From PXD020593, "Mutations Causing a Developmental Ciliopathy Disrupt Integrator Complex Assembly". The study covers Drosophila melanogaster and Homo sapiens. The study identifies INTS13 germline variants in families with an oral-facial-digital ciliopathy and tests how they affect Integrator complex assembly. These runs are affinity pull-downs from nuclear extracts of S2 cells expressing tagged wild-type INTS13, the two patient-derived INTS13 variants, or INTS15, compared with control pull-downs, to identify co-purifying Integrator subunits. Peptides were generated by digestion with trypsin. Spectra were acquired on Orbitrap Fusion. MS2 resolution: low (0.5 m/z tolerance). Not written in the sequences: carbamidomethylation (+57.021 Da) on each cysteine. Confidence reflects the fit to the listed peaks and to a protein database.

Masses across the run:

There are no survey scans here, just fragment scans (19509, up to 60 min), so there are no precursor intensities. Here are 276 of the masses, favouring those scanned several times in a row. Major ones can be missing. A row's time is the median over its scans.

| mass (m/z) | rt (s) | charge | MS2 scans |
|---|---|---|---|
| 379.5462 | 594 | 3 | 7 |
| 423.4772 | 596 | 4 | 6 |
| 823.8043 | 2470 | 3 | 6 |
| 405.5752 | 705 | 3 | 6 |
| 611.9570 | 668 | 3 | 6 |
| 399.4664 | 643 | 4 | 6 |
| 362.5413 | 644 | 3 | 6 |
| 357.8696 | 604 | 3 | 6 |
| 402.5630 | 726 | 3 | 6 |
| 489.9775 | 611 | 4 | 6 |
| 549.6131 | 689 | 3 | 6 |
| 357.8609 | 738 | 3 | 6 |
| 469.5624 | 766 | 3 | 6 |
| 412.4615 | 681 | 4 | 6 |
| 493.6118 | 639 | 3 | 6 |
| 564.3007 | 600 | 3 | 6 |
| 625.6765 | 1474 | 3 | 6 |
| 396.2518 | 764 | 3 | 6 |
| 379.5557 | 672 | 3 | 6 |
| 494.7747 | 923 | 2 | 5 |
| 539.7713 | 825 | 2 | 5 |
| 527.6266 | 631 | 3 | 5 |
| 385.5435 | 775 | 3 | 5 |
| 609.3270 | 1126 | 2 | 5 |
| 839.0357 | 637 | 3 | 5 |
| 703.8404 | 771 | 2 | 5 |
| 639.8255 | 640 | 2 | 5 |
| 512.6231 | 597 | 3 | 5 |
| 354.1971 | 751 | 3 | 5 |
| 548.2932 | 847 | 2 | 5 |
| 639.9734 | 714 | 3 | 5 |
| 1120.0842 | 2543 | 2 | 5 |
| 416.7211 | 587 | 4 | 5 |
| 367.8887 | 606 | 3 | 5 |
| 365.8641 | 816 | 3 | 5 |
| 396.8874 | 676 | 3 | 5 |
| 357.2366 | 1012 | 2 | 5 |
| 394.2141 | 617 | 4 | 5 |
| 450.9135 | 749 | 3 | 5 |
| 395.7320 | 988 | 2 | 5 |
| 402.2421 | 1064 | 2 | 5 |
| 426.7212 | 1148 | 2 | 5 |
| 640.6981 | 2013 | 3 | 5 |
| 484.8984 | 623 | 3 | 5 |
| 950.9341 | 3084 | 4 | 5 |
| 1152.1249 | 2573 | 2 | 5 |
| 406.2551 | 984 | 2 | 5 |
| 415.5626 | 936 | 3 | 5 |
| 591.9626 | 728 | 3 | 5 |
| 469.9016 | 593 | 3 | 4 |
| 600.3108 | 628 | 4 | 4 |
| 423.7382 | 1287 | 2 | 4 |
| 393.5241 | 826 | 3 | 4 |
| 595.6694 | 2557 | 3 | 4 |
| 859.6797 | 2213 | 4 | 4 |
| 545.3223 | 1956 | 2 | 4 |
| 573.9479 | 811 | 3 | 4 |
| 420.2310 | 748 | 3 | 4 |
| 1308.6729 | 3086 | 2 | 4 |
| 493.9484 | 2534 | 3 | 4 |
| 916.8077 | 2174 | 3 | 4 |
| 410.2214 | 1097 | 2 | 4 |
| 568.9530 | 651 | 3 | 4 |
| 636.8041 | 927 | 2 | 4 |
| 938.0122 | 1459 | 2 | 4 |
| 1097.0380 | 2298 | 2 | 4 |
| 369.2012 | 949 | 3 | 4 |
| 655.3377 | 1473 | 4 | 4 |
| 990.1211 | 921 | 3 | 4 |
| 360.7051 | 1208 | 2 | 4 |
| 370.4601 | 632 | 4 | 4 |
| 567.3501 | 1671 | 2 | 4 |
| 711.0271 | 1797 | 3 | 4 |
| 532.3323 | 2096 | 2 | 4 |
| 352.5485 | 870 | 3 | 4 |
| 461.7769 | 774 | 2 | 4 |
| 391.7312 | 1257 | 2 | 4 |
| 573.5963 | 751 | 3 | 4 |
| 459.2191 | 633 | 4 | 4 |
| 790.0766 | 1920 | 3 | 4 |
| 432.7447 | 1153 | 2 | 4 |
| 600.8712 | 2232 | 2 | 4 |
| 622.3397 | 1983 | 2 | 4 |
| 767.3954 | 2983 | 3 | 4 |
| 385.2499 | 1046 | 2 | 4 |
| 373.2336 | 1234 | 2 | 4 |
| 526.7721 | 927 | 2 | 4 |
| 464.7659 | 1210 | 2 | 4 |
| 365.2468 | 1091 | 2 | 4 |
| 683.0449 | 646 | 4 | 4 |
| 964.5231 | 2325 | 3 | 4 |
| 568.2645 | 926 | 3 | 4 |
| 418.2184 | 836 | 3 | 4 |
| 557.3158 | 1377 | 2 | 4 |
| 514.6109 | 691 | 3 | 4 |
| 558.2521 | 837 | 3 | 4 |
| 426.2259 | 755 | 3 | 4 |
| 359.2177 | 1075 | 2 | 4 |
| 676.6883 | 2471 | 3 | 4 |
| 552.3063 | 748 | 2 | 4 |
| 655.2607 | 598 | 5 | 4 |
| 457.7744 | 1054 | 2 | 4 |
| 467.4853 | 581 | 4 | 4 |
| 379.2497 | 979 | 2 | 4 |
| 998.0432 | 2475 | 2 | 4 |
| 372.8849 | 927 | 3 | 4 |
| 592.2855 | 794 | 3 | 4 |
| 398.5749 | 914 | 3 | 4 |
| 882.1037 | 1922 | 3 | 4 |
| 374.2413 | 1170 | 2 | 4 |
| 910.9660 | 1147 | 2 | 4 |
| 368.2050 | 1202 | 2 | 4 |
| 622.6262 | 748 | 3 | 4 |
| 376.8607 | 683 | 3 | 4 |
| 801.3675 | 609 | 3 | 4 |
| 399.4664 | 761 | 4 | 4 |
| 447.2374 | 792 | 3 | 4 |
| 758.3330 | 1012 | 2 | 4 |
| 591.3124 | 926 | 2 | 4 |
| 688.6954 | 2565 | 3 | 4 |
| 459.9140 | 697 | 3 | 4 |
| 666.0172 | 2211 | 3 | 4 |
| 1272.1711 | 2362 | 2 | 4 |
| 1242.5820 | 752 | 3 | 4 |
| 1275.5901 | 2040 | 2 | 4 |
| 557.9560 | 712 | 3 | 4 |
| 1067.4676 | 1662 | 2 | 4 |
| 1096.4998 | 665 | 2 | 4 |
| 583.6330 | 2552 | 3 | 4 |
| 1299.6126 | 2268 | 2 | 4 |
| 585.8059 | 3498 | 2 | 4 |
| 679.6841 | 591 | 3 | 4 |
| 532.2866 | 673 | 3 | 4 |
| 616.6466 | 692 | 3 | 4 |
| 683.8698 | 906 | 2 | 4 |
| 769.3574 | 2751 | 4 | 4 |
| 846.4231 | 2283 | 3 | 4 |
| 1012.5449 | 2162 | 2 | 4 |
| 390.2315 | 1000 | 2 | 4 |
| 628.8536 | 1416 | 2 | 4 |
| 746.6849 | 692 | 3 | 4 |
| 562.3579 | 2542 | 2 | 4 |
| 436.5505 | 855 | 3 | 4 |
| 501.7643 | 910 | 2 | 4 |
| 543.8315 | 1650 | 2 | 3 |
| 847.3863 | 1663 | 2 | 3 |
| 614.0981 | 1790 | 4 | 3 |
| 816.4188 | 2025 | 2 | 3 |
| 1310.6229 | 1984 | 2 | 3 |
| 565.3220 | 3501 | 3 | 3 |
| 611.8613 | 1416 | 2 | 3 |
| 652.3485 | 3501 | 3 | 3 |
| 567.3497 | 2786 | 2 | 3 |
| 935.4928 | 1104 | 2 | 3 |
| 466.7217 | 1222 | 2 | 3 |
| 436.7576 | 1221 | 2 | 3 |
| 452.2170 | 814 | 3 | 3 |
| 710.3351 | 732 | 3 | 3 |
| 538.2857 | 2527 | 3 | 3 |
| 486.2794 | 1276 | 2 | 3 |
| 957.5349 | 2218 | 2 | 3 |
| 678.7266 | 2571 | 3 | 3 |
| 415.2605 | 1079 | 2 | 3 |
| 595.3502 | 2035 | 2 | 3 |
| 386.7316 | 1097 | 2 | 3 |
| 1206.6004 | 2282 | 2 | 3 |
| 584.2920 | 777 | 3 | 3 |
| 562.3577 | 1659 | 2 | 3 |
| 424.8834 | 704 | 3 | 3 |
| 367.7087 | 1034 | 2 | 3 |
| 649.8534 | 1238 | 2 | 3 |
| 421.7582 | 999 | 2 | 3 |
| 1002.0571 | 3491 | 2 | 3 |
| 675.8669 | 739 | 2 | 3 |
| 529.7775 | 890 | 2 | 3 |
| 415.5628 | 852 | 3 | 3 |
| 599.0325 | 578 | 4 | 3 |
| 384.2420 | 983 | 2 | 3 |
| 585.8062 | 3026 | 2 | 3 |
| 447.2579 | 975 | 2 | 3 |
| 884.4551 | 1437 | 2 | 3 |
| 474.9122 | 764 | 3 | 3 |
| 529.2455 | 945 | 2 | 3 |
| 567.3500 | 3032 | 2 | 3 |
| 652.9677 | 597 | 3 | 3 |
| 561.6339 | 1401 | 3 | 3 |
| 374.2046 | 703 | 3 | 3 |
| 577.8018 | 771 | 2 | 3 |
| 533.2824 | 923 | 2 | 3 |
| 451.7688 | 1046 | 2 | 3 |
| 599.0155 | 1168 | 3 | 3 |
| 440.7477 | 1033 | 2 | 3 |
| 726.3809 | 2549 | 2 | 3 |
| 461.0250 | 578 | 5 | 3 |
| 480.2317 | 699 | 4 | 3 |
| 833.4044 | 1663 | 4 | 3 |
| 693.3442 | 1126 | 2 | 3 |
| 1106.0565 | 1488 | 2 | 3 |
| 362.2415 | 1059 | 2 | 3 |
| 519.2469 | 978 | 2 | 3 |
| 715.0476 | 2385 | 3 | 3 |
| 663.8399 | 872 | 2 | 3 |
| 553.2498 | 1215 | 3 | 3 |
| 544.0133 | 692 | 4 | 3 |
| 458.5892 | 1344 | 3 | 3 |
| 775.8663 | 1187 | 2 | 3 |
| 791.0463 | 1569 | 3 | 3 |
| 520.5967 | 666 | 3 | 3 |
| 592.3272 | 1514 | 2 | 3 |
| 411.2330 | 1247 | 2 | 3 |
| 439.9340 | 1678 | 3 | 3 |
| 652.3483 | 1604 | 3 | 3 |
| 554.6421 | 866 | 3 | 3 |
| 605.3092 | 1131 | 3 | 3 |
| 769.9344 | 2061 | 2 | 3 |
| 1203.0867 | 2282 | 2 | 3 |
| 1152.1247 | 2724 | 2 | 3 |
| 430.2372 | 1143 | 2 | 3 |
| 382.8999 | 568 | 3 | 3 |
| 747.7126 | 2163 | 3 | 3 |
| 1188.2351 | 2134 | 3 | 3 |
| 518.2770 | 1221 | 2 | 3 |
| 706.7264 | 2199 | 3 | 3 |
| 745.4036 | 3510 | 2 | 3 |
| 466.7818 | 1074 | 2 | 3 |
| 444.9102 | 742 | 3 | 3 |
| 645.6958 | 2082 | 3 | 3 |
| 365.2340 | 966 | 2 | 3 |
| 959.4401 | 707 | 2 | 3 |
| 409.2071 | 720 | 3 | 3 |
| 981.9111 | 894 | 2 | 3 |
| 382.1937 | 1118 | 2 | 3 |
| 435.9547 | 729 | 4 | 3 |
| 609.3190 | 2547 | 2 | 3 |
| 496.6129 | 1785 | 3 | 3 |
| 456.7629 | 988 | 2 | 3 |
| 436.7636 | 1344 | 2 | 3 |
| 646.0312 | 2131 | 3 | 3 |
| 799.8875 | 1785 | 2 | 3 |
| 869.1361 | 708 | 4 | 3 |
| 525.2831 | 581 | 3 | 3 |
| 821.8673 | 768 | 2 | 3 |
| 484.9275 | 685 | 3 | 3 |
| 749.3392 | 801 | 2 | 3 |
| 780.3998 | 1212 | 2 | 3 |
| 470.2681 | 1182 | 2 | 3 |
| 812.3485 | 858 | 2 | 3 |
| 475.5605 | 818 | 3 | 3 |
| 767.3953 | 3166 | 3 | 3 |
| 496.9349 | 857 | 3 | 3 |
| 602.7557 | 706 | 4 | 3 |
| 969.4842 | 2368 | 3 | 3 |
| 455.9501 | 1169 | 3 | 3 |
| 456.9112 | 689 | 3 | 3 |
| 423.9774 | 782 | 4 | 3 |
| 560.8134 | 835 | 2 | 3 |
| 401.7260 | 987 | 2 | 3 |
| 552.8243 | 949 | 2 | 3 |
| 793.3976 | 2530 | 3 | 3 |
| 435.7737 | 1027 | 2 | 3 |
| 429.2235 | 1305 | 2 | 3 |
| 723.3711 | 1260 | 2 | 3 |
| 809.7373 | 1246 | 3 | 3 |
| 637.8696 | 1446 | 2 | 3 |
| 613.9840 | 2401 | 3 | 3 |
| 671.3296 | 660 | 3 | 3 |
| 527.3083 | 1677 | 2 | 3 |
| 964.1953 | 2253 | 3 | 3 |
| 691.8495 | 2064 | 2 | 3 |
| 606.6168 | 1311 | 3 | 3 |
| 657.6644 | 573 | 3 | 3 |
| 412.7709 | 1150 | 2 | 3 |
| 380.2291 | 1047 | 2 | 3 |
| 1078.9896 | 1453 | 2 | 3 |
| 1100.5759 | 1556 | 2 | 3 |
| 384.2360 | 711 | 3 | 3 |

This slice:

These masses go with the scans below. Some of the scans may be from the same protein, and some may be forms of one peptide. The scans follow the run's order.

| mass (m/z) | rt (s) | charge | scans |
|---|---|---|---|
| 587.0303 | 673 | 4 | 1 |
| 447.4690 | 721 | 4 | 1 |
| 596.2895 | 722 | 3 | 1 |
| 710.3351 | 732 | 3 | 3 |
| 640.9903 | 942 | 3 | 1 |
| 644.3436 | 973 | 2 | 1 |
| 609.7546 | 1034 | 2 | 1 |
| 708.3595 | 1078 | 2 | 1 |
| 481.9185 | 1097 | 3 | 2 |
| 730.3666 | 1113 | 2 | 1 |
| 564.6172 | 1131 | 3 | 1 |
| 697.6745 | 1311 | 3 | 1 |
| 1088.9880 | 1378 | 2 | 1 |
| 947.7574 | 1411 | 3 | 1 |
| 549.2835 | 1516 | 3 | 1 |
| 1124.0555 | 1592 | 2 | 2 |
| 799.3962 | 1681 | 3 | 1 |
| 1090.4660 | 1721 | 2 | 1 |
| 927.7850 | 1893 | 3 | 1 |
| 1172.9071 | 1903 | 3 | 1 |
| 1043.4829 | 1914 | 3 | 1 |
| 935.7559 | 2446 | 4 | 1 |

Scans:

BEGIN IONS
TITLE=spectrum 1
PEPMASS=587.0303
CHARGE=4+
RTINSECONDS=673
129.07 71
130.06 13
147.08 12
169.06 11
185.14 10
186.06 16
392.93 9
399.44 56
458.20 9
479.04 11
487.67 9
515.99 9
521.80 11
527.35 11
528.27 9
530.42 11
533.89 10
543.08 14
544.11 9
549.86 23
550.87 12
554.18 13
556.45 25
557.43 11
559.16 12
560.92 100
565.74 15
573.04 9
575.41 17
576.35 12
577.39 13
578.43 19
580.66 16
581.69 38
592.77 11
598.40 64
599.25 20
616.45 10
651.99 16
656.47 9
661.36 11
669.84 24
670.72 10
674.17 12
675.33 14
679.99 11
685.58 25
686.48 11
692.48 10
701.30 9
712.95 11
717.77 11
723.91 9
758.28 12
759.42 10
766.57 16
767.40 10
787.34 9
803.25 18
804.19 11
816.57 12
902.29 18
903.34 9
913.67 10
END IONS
Matched peaks: none made
Best candidate: no peptide assigned

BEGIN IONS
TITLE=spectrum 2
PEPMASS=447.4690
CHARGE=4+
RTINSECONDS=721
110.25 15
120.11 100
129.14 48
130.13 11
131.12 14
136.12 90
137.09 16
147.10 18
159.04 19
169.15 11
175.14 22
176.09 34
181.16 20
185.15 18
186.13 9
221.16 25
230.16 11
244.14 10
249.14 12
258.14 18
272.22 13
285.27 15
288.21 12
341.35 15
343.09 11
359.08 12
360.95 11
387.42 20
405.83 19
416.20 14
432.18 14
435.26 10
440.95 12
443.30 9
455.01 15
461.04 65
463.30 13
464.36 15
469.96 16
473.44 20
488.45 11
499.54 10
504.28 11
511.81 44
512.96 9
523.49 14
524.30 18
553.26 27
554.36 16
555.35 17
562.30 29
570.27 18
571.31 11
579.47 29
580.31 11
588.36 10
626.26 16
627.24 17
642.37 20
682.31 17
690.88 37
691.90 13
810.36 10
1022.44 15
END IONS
Matched peaks: y1+ at 175.14 | y2+ at 288.21 | y3+ at 416.20 | y5+ at 682.31 | y6+ at 810.36 | y6++ at 405.83 | y7++ at 463.30 | y8+ at 1022.44 | y8++ at 511.81 | y9++ at 562.30 | y10++ at 642.37 | y11++ at 690.88 | y11+++ at 461.04 | b2+ at 249.14 | b5+ at 504.28 | a2+ at 221.16 | y4+ or b10++ at 553.26 | imm. F at 120.11
Best candidate: FTGTPCTPDKEHQLR - 99%

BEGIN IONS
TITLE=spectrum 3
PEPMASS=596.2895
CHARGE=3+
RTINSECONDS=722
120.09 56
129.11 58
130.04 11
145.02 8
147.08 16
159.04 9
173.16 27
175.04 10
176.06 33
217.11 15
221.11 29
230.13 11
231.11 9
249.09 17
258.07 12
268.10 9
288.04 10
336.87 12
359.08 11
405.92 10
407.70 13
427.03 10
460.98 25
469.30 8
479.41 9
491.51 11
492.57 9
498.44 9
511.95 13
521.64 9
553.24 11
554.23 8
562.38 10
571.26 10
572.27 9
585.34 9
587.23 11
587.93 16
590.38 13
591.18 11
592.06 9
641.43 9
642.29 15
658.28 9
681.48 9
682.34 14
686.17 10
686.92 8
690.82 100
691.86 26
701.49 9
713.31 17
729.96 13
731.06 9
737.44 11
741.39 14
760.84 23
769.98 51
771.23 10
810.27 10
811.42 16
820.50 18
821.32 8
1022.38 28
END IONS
The same neutral mass as scan 2, at another charge and at about the same time. Shared peaks include that scan's y5+, y6+, y6++, y8+, y8++, y9++, y10++ and y11++.
Matched peaks: y1+ at 175.04 | y5+ at 682.34 | y6+ at 810.27 | y6++ at 405.92 | y8+ at 1022.38 | y8++ at 511.95 | y9++ at 562.38 | y10++ at 642.29 | y11++ at 690.82 | y13++ at 769.98 | y14++ at 820.50 | b2+ at 249.09 | a2+ at 221.11 | y2+ or b3-H2O+ at 288.04 | y4+ or b10++ at 553.24 | y12++ or b13-H2O++ at 741.39 | p-H2O+++ at 590.38 | imm. F at 120.09
Best candidate: FTGTPCTPDKEHQLR - 99%

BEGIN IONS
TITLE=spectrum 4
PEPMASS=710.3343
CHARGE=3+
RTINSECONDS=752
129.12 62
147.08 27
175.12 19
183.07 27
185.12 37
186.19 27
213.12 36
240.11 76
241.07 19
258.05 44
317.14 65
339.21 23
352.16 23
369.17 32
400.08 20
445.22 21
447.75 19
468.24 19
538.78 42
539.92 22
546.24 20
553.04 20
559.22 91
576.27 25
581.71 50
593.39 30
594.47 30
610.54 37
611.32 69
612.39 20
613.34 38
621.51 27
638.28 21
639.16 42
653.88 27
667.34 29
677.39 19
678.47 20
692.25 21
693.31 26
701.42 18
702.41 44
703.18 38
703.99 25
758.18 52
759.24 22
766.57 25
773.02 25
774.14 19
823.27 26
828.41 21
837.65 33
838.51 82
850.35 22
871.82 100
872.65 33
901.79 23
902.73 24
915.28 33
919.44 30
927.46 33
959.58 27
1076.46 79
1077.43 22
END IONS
Matched peaks: y1+ at 147.08 | y5+ at 593.39 | y7+ at 850.35 | y9+ at 1076.46 | y9++ at 538.78 | y11++ at 638.28 | y14++ at 823.27 | y15++ at 871.82 | y15+++ at 581.71 | b2+ at 258.05 | b16++ at 927.46 | y1-H2O+ at 129.12 | b2-H2O+ at 240.11 | b3-H2O+ at 369.17 | y5-NH3+ or b10++ at 576.27 | y9+ isotope at 1077.43
Best candidate: EQEPLQEAQPEEKSETEK - 99%

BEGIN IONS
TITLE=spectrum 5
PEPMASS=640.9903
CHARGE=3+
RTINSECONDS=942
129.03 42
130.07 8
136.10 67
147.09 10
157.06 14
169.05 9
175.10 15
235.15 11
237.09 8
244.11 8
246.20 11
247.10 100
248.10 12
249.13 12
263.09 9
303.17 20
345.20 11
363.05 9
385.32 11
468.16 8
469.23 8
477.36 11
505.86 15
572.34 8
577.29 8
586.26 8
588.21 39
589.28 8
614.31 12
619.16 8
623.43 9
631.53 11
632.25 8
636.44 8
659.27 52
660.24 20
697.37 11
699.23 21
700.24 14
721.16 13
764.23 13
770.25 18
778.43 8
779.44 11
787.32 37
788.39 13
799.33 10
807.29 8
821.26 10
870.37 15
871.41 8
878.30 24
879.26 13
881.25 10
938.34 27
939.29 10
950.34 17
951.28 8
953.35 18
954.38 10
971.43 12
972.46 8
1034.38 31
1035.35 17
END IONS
Matched peaks: y1+ at 175.10 | y2+ at 246.20 | y3+ at 345.20 | y5+ at 588.21 | y6+ at 659.27 | y7+ at 787.32 | y8+ at 950.34 | b5+ at 614.31 | b7+ at 799.33 | b8+ at 870.37 | b9+ at 971.43 | b11++ at 632.25 | y1-H2O+ at 157.06 | y9-NH3+ at 1034.38 | b9-H2O++ at 477.36 | a2+ at 249.13 | a5+ at 586.26 | imm. Y at 136.10 | y5+ isotope at 589.28 | y6+ isotope at 660.24 | y7+ isotope at 788.39 | b8+ isotope at 871.41 | y8+ isotope at 951.28 | b9+ isotope at 972.46 | y9-NH3+ isotope at 1035.35
Best candidate: LYTHVANATYQANEVAR - 99%

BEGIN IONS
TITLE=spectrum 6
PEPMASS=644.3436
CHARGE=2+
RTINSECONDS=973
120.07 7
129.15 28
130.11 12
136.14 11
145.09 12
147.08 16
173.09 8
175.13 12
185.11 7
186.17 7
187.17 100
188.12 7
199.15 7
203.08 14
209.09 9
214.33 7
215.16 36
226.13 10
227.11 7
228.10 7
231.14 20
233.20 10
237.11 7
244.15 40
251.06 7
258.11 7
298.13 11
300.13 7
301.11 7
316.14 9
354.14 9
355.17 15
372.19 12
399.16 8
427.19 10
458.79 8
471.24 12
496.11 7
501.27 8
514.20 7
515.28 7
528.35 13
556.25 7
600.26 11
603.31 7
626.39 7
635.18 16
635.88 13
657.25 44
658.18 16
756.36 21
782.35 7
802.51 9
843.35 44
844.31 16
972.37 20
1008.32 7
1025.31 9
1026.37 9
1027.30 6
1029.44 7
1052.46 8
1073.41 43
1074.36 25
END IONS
Matched peaks: y1+ at 147.08 | y2+ at 244.15 | y3+ at 372.19 | y4+ at 471.24 | y5+ at 600.26 | y6+ at 657.25 | y7+ at 756.36 | y8+ at 843.35 | y9+ at 972.37 | y10+ at 1073.41 | b2+ at 215.16 | b3+ at 316.14 | y1-H2O+ at 129.15 | y2-H2O+ at 226.13 | y3-H2O+ at 354.14 | y3-NH3+ at 355.17 | y10-H2O++ at 528.35 | b3-H2O+ at 298.13 | b4-H2O+ at 427.19 | b5-H2O+ at 514.20 | a2+ at 187.17 | a6+ at 603.31 | p-H2O++ at 635.18 | y6+ isotope at 658.18 | y8+ isotope at 844.31 | y10+ isotope at 1074.36
Best candidate: TLTESVGEVQPK - 99%

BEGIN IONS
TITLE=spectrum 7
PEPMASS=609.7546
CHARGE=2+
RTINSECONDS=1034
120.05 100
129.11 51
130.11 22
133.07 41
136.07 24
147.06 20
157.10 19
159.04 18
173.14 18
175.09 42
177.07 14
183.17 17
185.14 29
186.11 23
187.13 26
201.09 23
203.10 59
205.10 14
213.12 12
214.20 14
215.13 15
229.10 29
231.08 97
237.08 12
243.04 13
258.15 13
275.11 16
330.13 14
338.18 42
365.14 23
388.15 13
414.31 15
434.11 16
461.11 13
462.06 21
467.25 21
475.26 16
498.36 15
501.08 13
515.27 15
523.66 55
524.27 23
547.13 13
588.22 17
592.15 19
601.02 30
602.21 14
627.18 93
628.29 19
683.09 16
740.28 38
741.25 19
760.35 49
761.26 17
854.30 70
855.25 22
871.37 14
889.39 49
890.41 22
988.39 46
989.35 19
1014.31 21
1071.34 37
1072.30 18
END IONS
Matched peaks: y1+ at 175.09 | y2+ at 338.18 | y3+ at 467.25 | y4+ at 627.18 | y5+ at 740.28 | y6+ at 854.30 | y7+ at 1014.31 | y8+ at 1071.34 | b2+ at 205.10 | b3+ at 365.14 | b5+ at 592.15 | y1-H2O+ at 157.10 | b2-H2O+ at 187.13 | b4-H2O+ at 461.11 | b4-NH3+ at 462.06 | a2+ at 177.07 | p-H2O++ at 601.02 | imm. Y at 136.07 | y4+ isotope at 628.29 | y5+ isotope at 741.25 | y6+ isotope at 855.25 | y8+ isotope at 1072.30
Best candidate: FGCNLCEYR - 99%

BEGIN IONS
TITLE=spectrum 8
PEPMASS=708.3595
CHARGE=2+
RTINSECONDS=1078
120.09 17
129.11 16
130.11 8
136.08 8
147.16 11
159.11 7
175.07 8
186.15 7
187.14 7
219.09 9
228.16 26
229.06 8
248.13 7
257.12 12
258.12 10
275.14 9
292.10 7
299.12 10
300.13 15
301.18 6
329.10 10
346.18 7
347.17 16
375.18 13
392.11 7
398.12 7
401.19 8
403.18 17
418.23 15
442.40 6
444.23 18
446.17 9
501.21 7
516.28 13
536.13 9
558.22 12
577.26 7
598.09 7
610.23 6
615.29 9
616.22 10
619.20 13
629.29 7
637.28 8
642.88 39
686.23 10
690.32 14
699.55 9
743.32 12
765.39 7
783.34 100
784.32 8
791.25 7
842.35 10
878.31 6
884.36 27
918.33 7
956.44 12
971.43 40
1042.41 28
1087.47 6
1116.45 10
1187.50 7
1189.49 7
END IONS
Matched peaks: y1+ at 147.16 | y2+ at 275.14 | y3+ at 346.18 | y4+ at 403.18 | y5+ at 516.28 | y6+ at 615.29 | y7+ at 743.32 | y8+ at 842.35 | y9+ at 956.44 | y10+ at 1116.45 | y11+ at 1187.50 | y12++ at 642.88 | b3+ at 300.13 | y1-H2O+ at 129.11 | y2-H2O+ at 257.12 | y3-NH3+ at 329.10 | b7-H2O+ at 783.34 | p-H2O++ at 699.55 | b7-H2O+ isotope at 784.32
Best candidate: MPACNVQVLGAQK - 99%

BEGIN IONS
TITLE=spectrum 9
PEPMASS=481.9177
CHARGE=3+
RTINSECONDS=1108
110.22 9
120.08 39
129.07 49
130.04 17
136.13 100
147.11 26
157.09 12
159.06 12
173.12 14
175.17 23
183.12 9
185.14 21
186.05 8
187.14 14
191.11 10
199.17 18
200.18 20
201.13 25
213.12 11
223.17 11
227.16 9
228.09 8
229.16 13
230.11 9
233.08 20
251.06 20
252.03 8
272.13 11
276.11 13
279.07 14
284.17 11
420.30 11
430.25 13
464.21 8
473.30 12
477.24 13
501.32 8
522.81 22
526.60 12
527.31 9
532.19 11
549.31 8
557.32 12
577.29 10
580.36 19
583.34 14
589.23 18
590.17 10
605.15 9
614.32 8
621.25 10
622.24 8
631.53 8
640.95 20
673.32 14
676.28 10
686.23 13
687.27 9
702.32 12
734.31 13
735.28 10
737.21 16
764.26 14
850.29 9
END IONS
Matched peaks: y1+ at 147.11 | y2+ at 284.17 | y4+ at 532.19 | y5+ at 589.23 | y6+ at 702.32 | y7++ at 420.30 | y8++ at 477.24 | y10++ at 583.34 | b2+ at 279.07 | b5+ at 605.15 | y1-H2O+ at 129.07 | b4-H2O+ at 473.30 | a2+ at 251.06 | imm. H at 110.22 | imm. F at 120.08 | imm. Y at 136.13
Best candidate: YDIVNHLGFTHK - 99%

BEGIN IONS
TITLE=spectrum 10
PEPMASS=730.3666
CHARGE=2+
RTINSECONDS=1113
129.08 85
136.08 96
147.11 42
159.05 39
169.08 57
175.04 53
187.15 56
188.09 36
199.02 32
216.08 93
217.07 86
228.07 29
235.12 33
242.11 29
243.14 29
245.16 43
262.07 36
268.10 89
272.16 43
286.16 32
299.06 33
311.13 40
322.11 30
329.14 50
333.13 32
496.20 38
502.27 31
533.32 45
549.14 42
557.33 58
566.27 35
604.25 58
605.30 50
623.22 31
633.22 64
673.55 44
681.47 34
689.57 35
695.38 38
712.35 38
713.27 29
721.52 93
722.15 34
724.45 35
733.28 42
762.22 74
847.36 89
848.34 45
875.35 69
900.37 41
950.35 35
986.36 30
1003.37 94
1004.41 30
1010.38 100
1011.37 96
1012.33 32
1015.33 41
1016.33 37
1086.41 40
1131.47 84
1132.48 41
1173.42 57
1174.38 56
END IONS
Matched peaks: y1+ at 175.04 | y2+ at 262.07 | y3+ at 333.13 | y4+ at 496.20 | y5+ at 633.22 | y6+ at 762.22 | y7+ at 875.35 | y8+ at 1003.37 | y8++ at 502.27 | y9+ at 1131.47 | y9++ at 566.27 | b2+ at 216.08 | b3+ at 329.14 | b2-NH3+ at 199.02 | b3-H2O+ at 311.13 | p-H2O++ at 721.52 | imm. Y at 136.08 | y8+ isotope at 1004.41 | y9+ isotope at 1132.48
Best candidate: NTLQQIEHYASR - 99%

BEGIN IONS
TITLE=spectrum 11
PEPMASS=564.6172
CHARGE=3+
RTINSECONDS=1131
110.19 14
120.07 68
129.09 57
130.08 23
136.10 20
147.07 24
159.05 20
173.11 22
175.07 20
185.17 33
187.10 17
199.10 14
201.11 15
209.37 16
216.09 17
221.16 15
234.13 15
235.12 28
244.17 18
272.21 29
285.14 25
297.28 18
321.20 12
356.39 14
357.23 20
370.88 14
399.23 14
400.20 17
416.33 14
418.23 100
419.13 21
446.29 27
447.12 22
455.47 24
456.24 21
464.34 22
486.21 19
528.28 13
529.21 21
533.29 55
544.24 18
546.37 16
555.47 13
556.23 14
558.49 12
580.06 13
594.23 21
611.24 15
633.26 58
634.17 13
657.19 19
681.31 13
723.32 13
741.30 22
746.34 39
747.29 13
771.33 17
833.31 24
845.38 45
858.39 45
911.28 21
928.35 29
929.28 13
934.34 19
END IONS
Matched peaks: y1+ at 147.07 | y2+ at 234.13 | y3+ at 321.20 | y4+ at 418.23 | y5+ at 546.37 | y6+ at 633.26 | y7+ at 746.34 | y8+ at 833.31 | y9+ at 934.34 | b5+ at 611.24 | y1-H2O+ at 129.09 | y2-H2O+ at 216.09 | y4-H2O+ at 400.20 | y5-H2O+ at 528.28 | y5-NH3+ at 529.21 | b5-NH3+ at 594.23 | b6-NH3+ at 741.30 | b8-H2O+ at 928.35 | imm. F at 120.07 | y4+ isotope at 419.13 | y6+ isotope at 634.17 | y7+ isotope at 747.29 | b8-H2O+ isotope at 929.28
Best candidate: QTPHFFTSLSQPSSK - 99%

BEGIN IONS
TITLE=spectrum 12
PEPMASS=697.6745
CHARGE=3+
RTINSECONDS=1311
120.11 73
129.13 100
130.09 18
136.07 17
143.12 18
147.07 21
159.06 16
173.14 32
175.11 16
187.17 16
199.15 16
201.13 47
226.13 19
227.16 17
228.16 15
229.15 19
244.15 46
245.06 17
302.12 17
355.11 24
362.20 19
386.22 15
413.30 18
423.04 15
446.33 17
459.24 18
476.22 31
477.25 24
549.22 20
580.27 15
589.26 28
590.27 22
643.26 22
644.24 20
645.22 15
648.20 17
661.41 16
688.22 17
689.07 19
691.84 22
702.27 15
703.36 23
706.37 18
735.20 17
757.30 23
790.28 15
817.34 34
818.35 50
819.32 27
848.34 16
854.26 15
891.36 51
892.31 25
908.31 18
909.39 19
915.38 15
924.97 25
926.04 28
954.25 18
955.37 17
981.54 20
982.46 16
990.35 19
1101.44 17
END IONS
Matched peaks: y1+ at 147.07 | y2+ at 244.15 | y3++ at 187.17 | y5+ at 661.41 | y6+ at 790.28 | y7+ at 891.36 | y7++ at 446.33 | y8+ at 990.35 | b6+ at 706.37 | b8+ at 954.25 | b9+ at 1101.44 | y1-H2O+ at 129.13 | y2-H2O+ at 226.13 | y3-H2O+ at 355.11 | b6-H2O+ at 688.22 | p-H2O+++ at 691.84 | imm. F at 120.11 | imm. Y at 136.07 | y7+ isotope at 892.31
Best candidate: KIGDEYFTFVTECKEPK - 99%

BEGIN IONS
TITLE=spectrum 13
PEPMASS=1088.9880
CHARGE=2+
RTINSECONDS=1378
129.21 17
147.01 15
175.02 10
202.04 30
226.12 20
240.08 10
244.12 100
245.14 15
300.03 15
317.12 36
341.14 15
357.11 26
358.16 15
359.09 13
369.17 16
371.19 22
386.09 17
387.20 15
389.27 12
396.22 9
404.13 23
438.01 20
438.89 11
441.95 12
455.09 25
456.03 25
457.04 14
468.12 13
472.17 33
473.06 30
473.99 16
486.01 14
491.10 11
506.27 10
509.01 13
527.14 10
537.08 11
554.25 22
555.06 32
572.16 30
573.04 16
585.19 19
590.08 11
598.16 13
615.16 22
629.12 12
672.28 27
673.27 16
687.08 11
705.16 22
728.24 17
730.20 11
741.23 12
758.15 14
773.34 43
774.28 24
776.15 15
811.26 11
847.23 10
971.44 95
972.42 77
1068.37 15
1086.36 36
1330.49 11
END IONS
Matched peaks: y1+ at 147.01 | y2+ at 244.12 | y3+ at 357.11 | y4+ at 472.17 | y5+ at 585.19 | y6+ at 672.28 | y7+ at 773.34 | y9+ at 971.44 | y10+ at 1086.36 | y12+ at 1330.49 | b2+ at 202.04 | b3+ at 317.12 | b4+ at 404.13 | b5+ at 491.10 | b6+ at 590.08 | b7+ at 705.16 | b8+ at 776.15 | b9+ at 847.23 | y2-H2O+ at 226.12 | b3-NH3+ at 300.03 | b4-H2O+ at 386.09 | b6-H2O+ at 572.16 | b7-H2O+ at 687.08 | b8-H2O+ at 758.15 | y7+ isotope at 774.28
Best candidate: SNDSSVDAADEDPTTSIDLPK - 99%

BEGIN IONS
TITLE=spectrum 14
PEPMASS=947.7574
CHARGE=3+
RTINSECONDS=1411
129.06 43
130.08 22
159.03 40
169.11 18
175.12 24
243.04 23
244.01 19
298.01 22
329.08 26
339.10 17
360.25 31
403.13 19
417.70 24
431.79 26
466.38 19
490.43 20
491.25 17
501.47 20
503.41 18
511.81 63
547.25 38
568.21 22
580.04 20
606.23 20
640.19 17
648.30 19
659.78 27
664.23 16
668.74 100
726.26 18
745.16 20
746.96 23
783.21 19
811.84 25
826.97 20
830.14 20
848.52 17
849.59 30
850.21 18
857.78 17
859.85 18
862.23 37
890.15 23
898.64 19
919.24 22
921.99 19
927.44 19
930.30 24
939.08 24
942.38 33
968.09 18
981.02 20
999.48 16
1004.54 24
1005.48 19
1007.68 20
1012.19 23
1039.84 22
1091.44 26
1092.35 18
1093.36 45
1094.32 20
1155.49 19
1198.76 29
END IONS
Matched peaks: y3+ at 360.25 | y5+ at 606.23 | y9+ at 1004.54 | y10+ at 1091.44 | y19++ at 1039.84 | y24+++ at 849.59 | b9+ at 862.23 | b9++ at 431.79 | b10++ at 511.81 | b11+ at 1093.36 | b11++ at 547.25 | b12++ at 640.19 | b13++ at 668.74 | b15++ at 783.21 | b18++ at 919.24 | y1-H2O+ at 129.06 | y8-NH3+ at 930.30 | b13-H2O++ at 659.78 | imm. W at 159.03 | y9+ isotope at 1005.48 | y10+ isotope at 1092.35 | b11+ isotope at 1094.32
Best candidate: HASHTGDGVCAWGIDGESGEIVDMNVK - 99%

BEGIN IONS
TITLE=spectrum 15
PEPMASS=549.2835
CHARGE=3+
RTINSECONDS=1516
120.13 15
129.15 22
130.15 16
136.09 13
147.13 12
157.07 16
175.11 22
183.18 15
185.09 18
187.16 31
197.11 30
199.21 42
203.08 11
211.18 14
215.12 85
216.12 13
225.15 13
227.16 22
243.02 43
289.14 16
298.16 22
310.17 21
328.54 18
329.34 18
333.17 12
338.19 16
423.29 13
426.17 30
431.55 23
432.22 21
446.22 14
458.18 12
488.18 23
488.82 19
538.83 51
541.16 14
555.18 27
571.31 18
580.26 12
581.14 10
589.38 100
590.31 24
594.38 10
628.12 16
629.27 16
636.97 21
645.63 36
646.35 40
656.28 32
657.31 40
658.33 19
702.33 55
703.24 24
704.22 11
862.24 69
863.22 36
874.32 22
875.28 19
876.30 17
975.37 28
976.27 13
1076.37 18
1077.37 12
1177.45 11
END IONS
Matched peaks: y1+ at 175.11 | y2+ at 289.14 | y3+ at 426.17 | y4+ at 555.18 | y6+ at 862.24 | y6++ at 431.55 | y7+ at 975.37 | y7++ at 488.18 | y8+ at 1076.37 | y8++ at 538.83 | y9+ at 1177.45 | y9++ at 589.38 | y10++ at 645.63 | b2+ at 243.02 | y1-H2O+ at 157.07 | b2-H2O+ at 225.15 | b3-H2O+ at 338.19 | a2+ at 215.12 | y5+ or y11++ at 702.33 | imm. F at 120.13 | y6+ isotope at 863.22 | y7+ isotope at 976.27 | y8+ isotope at 1077.37
Best candidate: ELILTTLCFEHNR - 99%

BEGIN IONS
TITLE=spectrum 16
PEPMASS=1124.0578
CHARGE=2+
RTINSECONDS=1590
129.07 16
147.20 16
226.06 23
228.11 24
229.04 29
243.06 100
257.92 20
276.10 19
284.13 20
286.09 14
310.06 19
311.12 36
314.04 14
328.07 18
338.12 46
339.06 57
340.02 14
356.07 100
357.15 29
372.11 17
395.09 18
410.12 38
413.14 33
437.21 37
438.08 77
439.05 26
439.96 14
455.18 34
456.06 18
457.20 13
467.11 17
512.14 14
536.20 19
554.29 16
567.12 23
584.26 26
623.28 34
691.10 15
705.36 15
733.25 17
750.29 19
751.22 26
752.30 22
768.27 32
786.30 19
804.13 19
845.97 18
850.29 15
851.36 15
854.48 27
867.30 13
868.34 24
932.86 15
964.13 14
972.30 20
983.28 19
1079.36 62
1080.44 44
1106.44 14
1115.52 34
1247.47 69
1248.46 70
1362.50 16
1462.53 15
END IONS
Matched peaks: y2+ at 276.10 | y4+ at 536.20 | y5+ at 623.28 | y6+ at 752.30 | y9+ at 1079.36 | y11+ at 1247.47 | y12+ at 1362.50 | b2+ at 243.06 | b3+ at 356.07 | b4+ at 455.18 | b5+ at 584.26 | b7+ at 786.30 | y1-H2O+ at 129.07 | y3-NH3+ at 372.11 | b2-NH3+ at 226.06 | b3-H2O+ at 338.12 | b3-NH3+ at 339.06 | b4-H2O+ at 437.21 | b4-NH3+ at 438.08 | b5-NH3+ at 567.12 | b7-H2O+ at 768.27 | b8-H2O+ at 867.30 | b8-NH3+ at 868.34 | a3+ at 328.07 | p-H2O++ at 1115.52 | b3+ isotope at 357.15 | b4-NH3+ isotope at 439.05 | y9+ isotope at 1080.44
Best candidate: QNIVETTVDPAPETESFIEK - 99%

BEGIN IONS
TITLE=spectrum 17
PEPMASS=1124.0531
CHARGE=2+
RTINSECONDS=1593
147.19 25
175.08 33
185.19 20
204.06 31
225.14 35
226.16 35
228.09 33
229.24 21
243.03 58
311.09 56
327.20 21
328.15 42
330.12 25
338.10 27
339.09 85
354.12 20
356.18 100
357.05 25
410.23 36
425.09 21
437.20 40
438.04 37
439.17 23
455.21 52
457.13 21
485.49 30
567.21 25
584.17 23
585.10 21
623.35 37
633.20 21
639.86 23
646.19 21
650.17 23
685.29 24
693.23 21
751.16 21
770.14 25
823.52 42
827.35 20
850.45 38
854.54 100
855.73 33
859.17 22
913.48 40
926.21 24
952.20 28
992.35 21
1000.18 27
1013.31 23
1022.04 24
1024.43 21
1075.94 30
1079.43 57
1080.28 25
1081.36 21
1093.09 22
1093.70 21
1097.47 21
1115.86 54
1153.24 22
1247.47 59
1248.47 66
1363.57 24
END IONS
The same precursor as scan 16 and at about the same time. Recurring here: scan 16's b2+, b3+, b4+, b5+, y5+, y9+ and y11+.
Matched peaks: y1+ at 147.19 | y5+ at 623.35 | y9+ at 1079.43 | y11+ at 1247.47 | b2+ at 243.03 | b3+ at 356.18 | b4+ at 455.21 | b5+ at 584.17 | b6+ at 685.29 | b10+ at 1097.47 | b2-H2O+ at 225.14 | b3-H2O+ at 338.10 | b3-NH3+ at 339.09 | b4-H2O+ at 437.20 | b5-NH3+ at 567.21 | a3+ at 328.15 | b3+ isotope at 357.05 | y9+ isotope at 1080.28
Best candidate: QNIVETTVDPAPETESFIEK - 99%

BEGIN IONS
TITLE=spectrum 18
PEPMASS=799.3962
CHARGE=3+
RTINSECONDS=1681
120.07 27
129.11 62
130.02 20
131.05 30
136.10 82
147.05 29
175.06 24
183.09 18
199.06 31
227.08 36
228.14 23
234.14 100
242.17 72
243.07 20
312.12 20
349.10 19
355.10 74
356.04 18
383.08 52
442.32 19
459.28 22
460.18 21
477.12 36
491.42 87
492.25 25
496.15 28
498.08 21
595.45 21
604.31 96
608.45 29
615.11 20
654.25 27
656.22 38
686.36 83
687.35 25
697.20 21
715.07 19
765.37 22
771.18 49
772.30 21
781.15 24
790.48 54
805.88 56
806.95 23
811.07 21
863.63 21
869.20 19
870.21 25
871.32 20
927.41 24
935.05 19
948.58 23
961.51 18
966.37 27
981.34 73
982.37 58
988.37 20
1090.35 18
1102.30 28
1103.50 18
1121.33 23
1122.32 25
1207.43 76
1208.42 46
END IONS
Matched peaks: y1+ at 175.06 | y2+ at 312.12 | y4+ at 498.08 | y6+ at 656.22 | y7+ at 771.18 | y9+ at 981.34 | y9++ at 491.42 | y11+ at 1207.43 | y11++ at 604.31 | b2+ at 242.17 | b3+ at 355.10 | b9+ at 927.41 | b10+ at 1090.35 | b11++ or y11-H2O++ at 595.45 | y12++ or b6-H2O+ at 654.25 | imm. Y at 136.10 | b3+ isotope at 356.04 | y7+ isotope at 772.30 | y9+ isotope at 982.37 | y11+ isotope at 1208.42
Best candidate: LQLSDDVVGYVPEPLDASGEHR - 99%

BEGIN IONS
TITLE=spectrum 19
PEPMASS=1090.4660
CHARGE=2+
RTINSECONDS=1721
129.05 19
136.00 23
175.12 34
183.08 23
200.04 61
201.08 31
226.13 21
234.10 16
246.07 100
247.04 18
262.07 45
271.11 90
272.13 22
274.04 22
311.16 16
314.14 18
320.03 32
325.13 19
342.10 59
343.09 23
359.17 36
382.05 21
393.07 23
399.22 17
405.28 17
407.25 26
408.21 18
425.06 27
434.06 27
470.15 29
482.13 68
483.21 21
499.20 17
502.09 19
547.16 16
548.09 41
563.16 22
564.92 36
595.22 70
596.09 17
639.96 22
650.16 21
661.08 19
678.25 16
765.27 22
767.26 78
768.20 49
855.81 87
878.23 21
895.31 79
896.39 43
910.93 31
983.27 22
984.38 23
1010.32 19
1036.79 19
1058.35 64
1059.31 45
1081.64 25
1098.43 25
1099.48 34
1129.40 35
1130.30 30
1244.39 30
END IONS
Matched peaks: y1+ at 175.12 | y2+ at 262.07 | y3+ at 425.06 | y4+ at 482.13 | y5+ at 595.22 | y7+ at 767.26 | y8+ at 895.31 | y9+ at 1058.35 | y10+ at 1129.40 | y11+ at 1244.39 | b2+ at 246.07 | b3+ at 393.07 | b6+ at 678.25 | b5-H2O+ at 547.16 | b5-NH3+ at 548.09 | b6-NH3+ at 661.08 | a6+ at 650.16 | p-H2O++ at 1081.64 | imm. Y at 136.00 | y4+ isotope at 483.21 | y5+ isotope at 596.09 | y7+ isotope at 768.20 | y8+ isotope at 896.39 | y9+ isotope at 1059.31 | y10+ isotope at 1130.30
Best candidate: MNFGDIEEDAYQGDLGYSR - 99%

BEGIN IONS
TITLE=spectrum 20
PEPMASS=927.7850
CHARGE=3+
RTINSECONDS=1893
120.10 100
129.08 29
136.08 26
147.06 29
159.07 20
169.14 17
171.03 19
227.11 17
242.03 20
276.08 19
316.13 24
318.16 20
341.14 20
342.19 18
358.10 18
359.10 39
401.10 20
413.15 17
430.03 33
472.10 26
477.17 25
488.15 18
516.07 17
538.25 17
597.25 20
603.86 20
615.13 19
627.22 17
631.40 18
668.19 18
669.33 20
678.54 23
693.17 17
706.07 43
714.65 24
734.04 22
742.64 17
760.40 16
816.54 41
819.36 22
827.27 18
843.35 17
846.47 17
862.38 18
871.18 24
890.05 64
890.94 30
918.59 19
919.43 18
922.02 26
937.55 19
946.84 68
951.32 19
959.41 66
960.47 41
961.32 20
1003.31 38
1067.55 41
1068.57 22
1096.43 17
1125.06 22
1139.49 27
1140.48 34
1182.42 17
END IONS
Matched peaks: y1+ at 147.06 | y4+ at 477.17 | y8+ at 862.38 | y9+ at 959.41 | y10+ at 1096.43 | y13++ at 742.64 | y14++ at 816.54 | y15++ at 890.05 | y16++ at 946.84 | y18++ at 1067.55 | y19++ at 1125.06 | y22+++ at 871.18 | b2+ at 171.03 | b3+ at 318.16 | b14++ at 843.35 | y16-H2O++ at 937.55 | b4-H2O+ at 401.10 | y17++ or b9+ at 1003.31 | p-H2O+++ at 922.02 | imm. F at 120.10
Best candidate: IGFTNDELLFFQMEHPTANVACVK - 99%

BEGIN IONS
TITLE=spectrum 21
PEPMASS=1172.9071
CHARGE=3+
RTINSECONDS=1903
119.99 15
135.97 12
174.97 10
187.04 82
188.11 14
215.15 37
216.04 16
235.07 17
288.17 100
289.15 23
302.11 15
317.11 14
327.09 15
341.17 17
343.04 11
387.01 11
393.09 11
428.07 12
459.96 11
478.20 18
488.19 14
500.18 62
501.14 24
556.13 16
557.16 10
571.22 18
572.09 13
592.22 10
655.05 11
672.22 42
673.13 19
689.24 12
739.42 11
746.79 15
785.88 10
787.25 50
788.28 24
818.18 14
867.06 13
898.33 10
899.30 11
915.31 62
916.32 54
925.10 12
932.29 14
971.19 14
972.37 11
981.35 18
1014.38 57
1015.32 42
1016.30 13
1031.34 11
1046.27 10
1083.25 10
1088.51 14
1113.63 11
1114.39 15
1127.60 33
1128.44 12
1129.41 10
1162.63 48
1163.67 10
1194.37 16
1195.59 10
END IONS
Matched peaks: y1+ at 174.97 | y2+ at 288.17 | y4+ at 500.18 | y5+ at 571.22 | y6+ at 672.22 | y7+ at 787.25 | y8+ at 915.31 | y9+ at 1014.38 | y10+ at 1127.60 | y19++ at 1113.63 | y23+++ at 899.30 | b2+ at 215.15 | b3+ at 302.11 | b11+ at 1194.37 | b17++ at 925.10 | y8-NH3+ at 898.33 | b4-H2O+ at 341.17 | b5-H2O+ at 488.19 | b9-H2O+ at 932.29 | a2+ at 187.04 | a5+ at 478.20 | imm. F at 119.99 | imm. Y at 135.97 | y4+ isotope at 501.14 | y6+ isotope at 673.13 | y7+ isotope at 788.28 | y9+ isotope at 1015.32 | y10+ isotope at 1128.44
Best candidate: TLSGFSQTQMLPHTGYVYYSQIVQDTAPDLR - 99%

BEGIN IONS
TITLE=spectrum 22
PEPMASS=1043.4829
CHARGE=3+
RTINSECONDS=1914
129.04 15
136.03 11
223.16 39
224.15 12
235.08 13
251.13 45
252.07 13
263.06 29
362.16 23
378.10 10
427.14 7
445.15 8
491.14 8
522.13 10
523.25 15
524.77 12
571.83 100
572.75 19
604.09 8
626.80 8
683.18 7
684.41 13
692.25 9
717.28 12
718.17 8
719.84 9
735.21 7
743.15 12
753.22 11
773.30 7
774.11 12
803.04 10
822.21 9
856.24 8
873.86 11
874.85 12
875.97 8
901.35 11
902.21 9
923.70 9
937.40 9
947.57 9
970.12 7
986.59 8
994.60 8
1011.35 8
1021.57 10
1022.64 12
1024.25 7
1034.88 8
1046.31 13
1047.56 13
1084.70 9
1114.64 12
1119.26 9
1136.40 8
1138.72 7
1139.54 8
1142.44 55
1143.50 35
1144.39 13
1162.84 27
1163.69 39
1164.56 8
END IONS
Matched peaks: y4+ at 522.13 | y6+ at 692.25 | y10++ at 523.25 | y11+ at 1142.44 | y11++ at 571.83 | b2+ at 263.06 | b3+ at 362.16 | b6+ at 753.22 | y5-NH3+ at 604.09 | b6-H2O+ at 735.21 | a2+ at 235.08 | imm. Y at 136.03 | y11+ isotope at 1143.50
Best candidate: DFVYDLVSFKPDGSCQQPPGAQAVESMR - 85%; something unlisted - 15%

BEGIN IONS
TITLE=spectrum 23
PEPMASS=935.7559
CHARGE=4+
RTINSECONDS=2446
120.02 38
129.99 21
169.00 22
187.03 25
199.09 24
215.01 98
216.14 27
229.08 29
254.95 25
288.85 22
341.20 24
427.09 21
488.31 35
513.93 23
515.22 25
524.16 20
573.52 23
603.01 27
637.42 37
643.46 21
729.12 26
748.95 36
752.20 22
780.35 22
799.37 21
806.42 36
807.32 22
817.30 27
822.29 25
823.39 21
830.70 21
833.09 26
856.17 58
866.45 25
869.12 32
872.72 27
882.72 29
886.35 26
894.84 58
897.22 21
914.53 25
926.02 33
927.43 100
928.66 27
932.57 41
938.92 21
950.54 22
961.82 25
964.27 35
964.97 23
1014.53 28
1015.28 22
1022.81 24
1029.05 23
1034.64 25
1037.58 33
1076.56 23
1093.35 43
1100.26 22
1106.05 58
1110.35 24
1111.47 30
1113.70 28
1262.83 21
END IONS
Matched peaks: y4+ at 488.31 | y5+ at 603.01 | y7+ at 817.30 | y8+ at 964.27 | b20++ at 961.82 | b3-H2O+ at 254.95 | imm. F at 120.02
Best candidate: GSQAGASTVFPSLPKPPSVLQAAANGTIQFTLDSLLR - 60%; something unlisted - 40%

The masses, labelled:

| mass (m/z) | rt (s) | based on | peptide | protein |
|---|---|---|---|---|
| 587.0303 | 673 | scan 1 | unknown | - |
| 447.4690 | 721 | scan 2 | FTGTPCTPDKEHQLR | dgt1 |
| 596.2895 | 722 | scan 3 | FTGTPCTPDKEHQLR | dgt1 |
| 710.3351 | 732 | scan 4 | EQEPLQEAQPEEKSETEK | LD10772p (Q9VNI5) |
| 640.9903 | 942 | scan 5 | LYTHVANATYQANEVAR | Uncharacterized protein, isoform A (Q9VXW9) |
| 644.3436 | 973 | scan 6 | TLTESVGEVQPK | LD10772p (Q9VNI5) |
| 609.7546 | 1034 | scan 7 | FGCNLCEYR | LD10772p (Q9VNI5) |
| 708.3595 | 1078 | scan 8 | MPACNVQVLGAQK | Prp31 |
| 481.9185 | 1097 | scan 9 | YDIVNHLGFTHK | LD10772p (Q9VNI5) |
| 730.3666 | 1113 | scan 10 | NTLQQIEHYASR | Prp31 |
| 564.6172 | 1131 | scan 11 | QTPHFFTSLSQPSSK | Hpr1 |
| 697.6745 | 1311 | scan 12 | KIGDEYFTFVTECKEPK | CCT3 |
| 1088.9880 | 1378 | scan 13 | SNDSSVDAADEDPTTSIDLPK | LD10772p (Q9VNI5) |
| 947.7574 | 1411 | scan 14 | HASHTGDGVCAWGIDGESGEIVDMNVK | CCT3 |
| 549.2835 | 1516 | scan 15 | ELILTTLCFEHNR | dgt1 |
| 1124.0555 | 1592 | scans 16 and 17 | QNIVETTVDPAPETESFIEK | LD10772p (Q9VNI5) |
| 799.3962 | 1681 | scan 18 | LQLSDDVVGYVPEPLDASGEHR | LD10772p (Q9VNI5) |
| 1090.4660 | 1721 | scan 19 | MNFGDIEEDAYQGDLGYSR | Prp31 |
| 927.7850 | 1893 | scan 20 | IGFTNDELLFFQMEHPTANVACVK | Hpr1 |
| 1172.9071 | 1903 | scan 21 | TLSGFSQTQMLPHTGYVYYSQIVQDTAPDLR | Prp31 |
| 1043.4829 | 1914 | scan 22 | DFVYDLVSFKPDGSCQQPPGAQAVESMR | LD10772p (Q9VNI5) |
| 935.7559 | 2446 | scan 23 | GSQAGASTVFPSLPKPPSVLQAAANGTIQFTLDSLLR (uncertain) | LD10772p (Q9VNI5), if the peptide is right |

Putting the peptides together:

- Scans 2, 3 and 15: 2 peptides of KAT8 regulatory NSL complex subunit 2 (dgt1, A0A0B4LHU7, Drosophila melanogaster). These scans cover residues 15-29 and 97-109 of its 589 residues.
- Scans 4, 6, 7, 9, 13, 16, 17, 18 and 22: 8 peptides of LD10772p (Dmel\CG10979, Q9VNI5, Drosophila melanogaster). These scans cover residues 340-361, 408-428, 549-557, 562-573, 634-645, 701-728, 809-828 and 864-881 of its 959 residues. Scan 23 may belong here too.
- Scans 8, 10, 19 and 21: 4 peptides of U4/U6 small nuclear ribonucleoprotein Prp31 (Prp31, Q9VUM1, Drosophila melanogaster). These scans cover residues 70-81, 252-264, 266-296 and 386-404 of its 501 residues.
- Scans 11 and 20: 2 peptides of Hpr1 (Hpr1, Q9VNI8, Drosophila melanogaster). These scans cover residues 505-519 and 627-650 of its 701 residues.
- Scans 12 and 14: 2 peptides of T-complex protein 1 subunit gamma (CCT3, P48605, Drosophila melanogaster). These scans cover residues 356-372 and 466-492 of its 544 residues.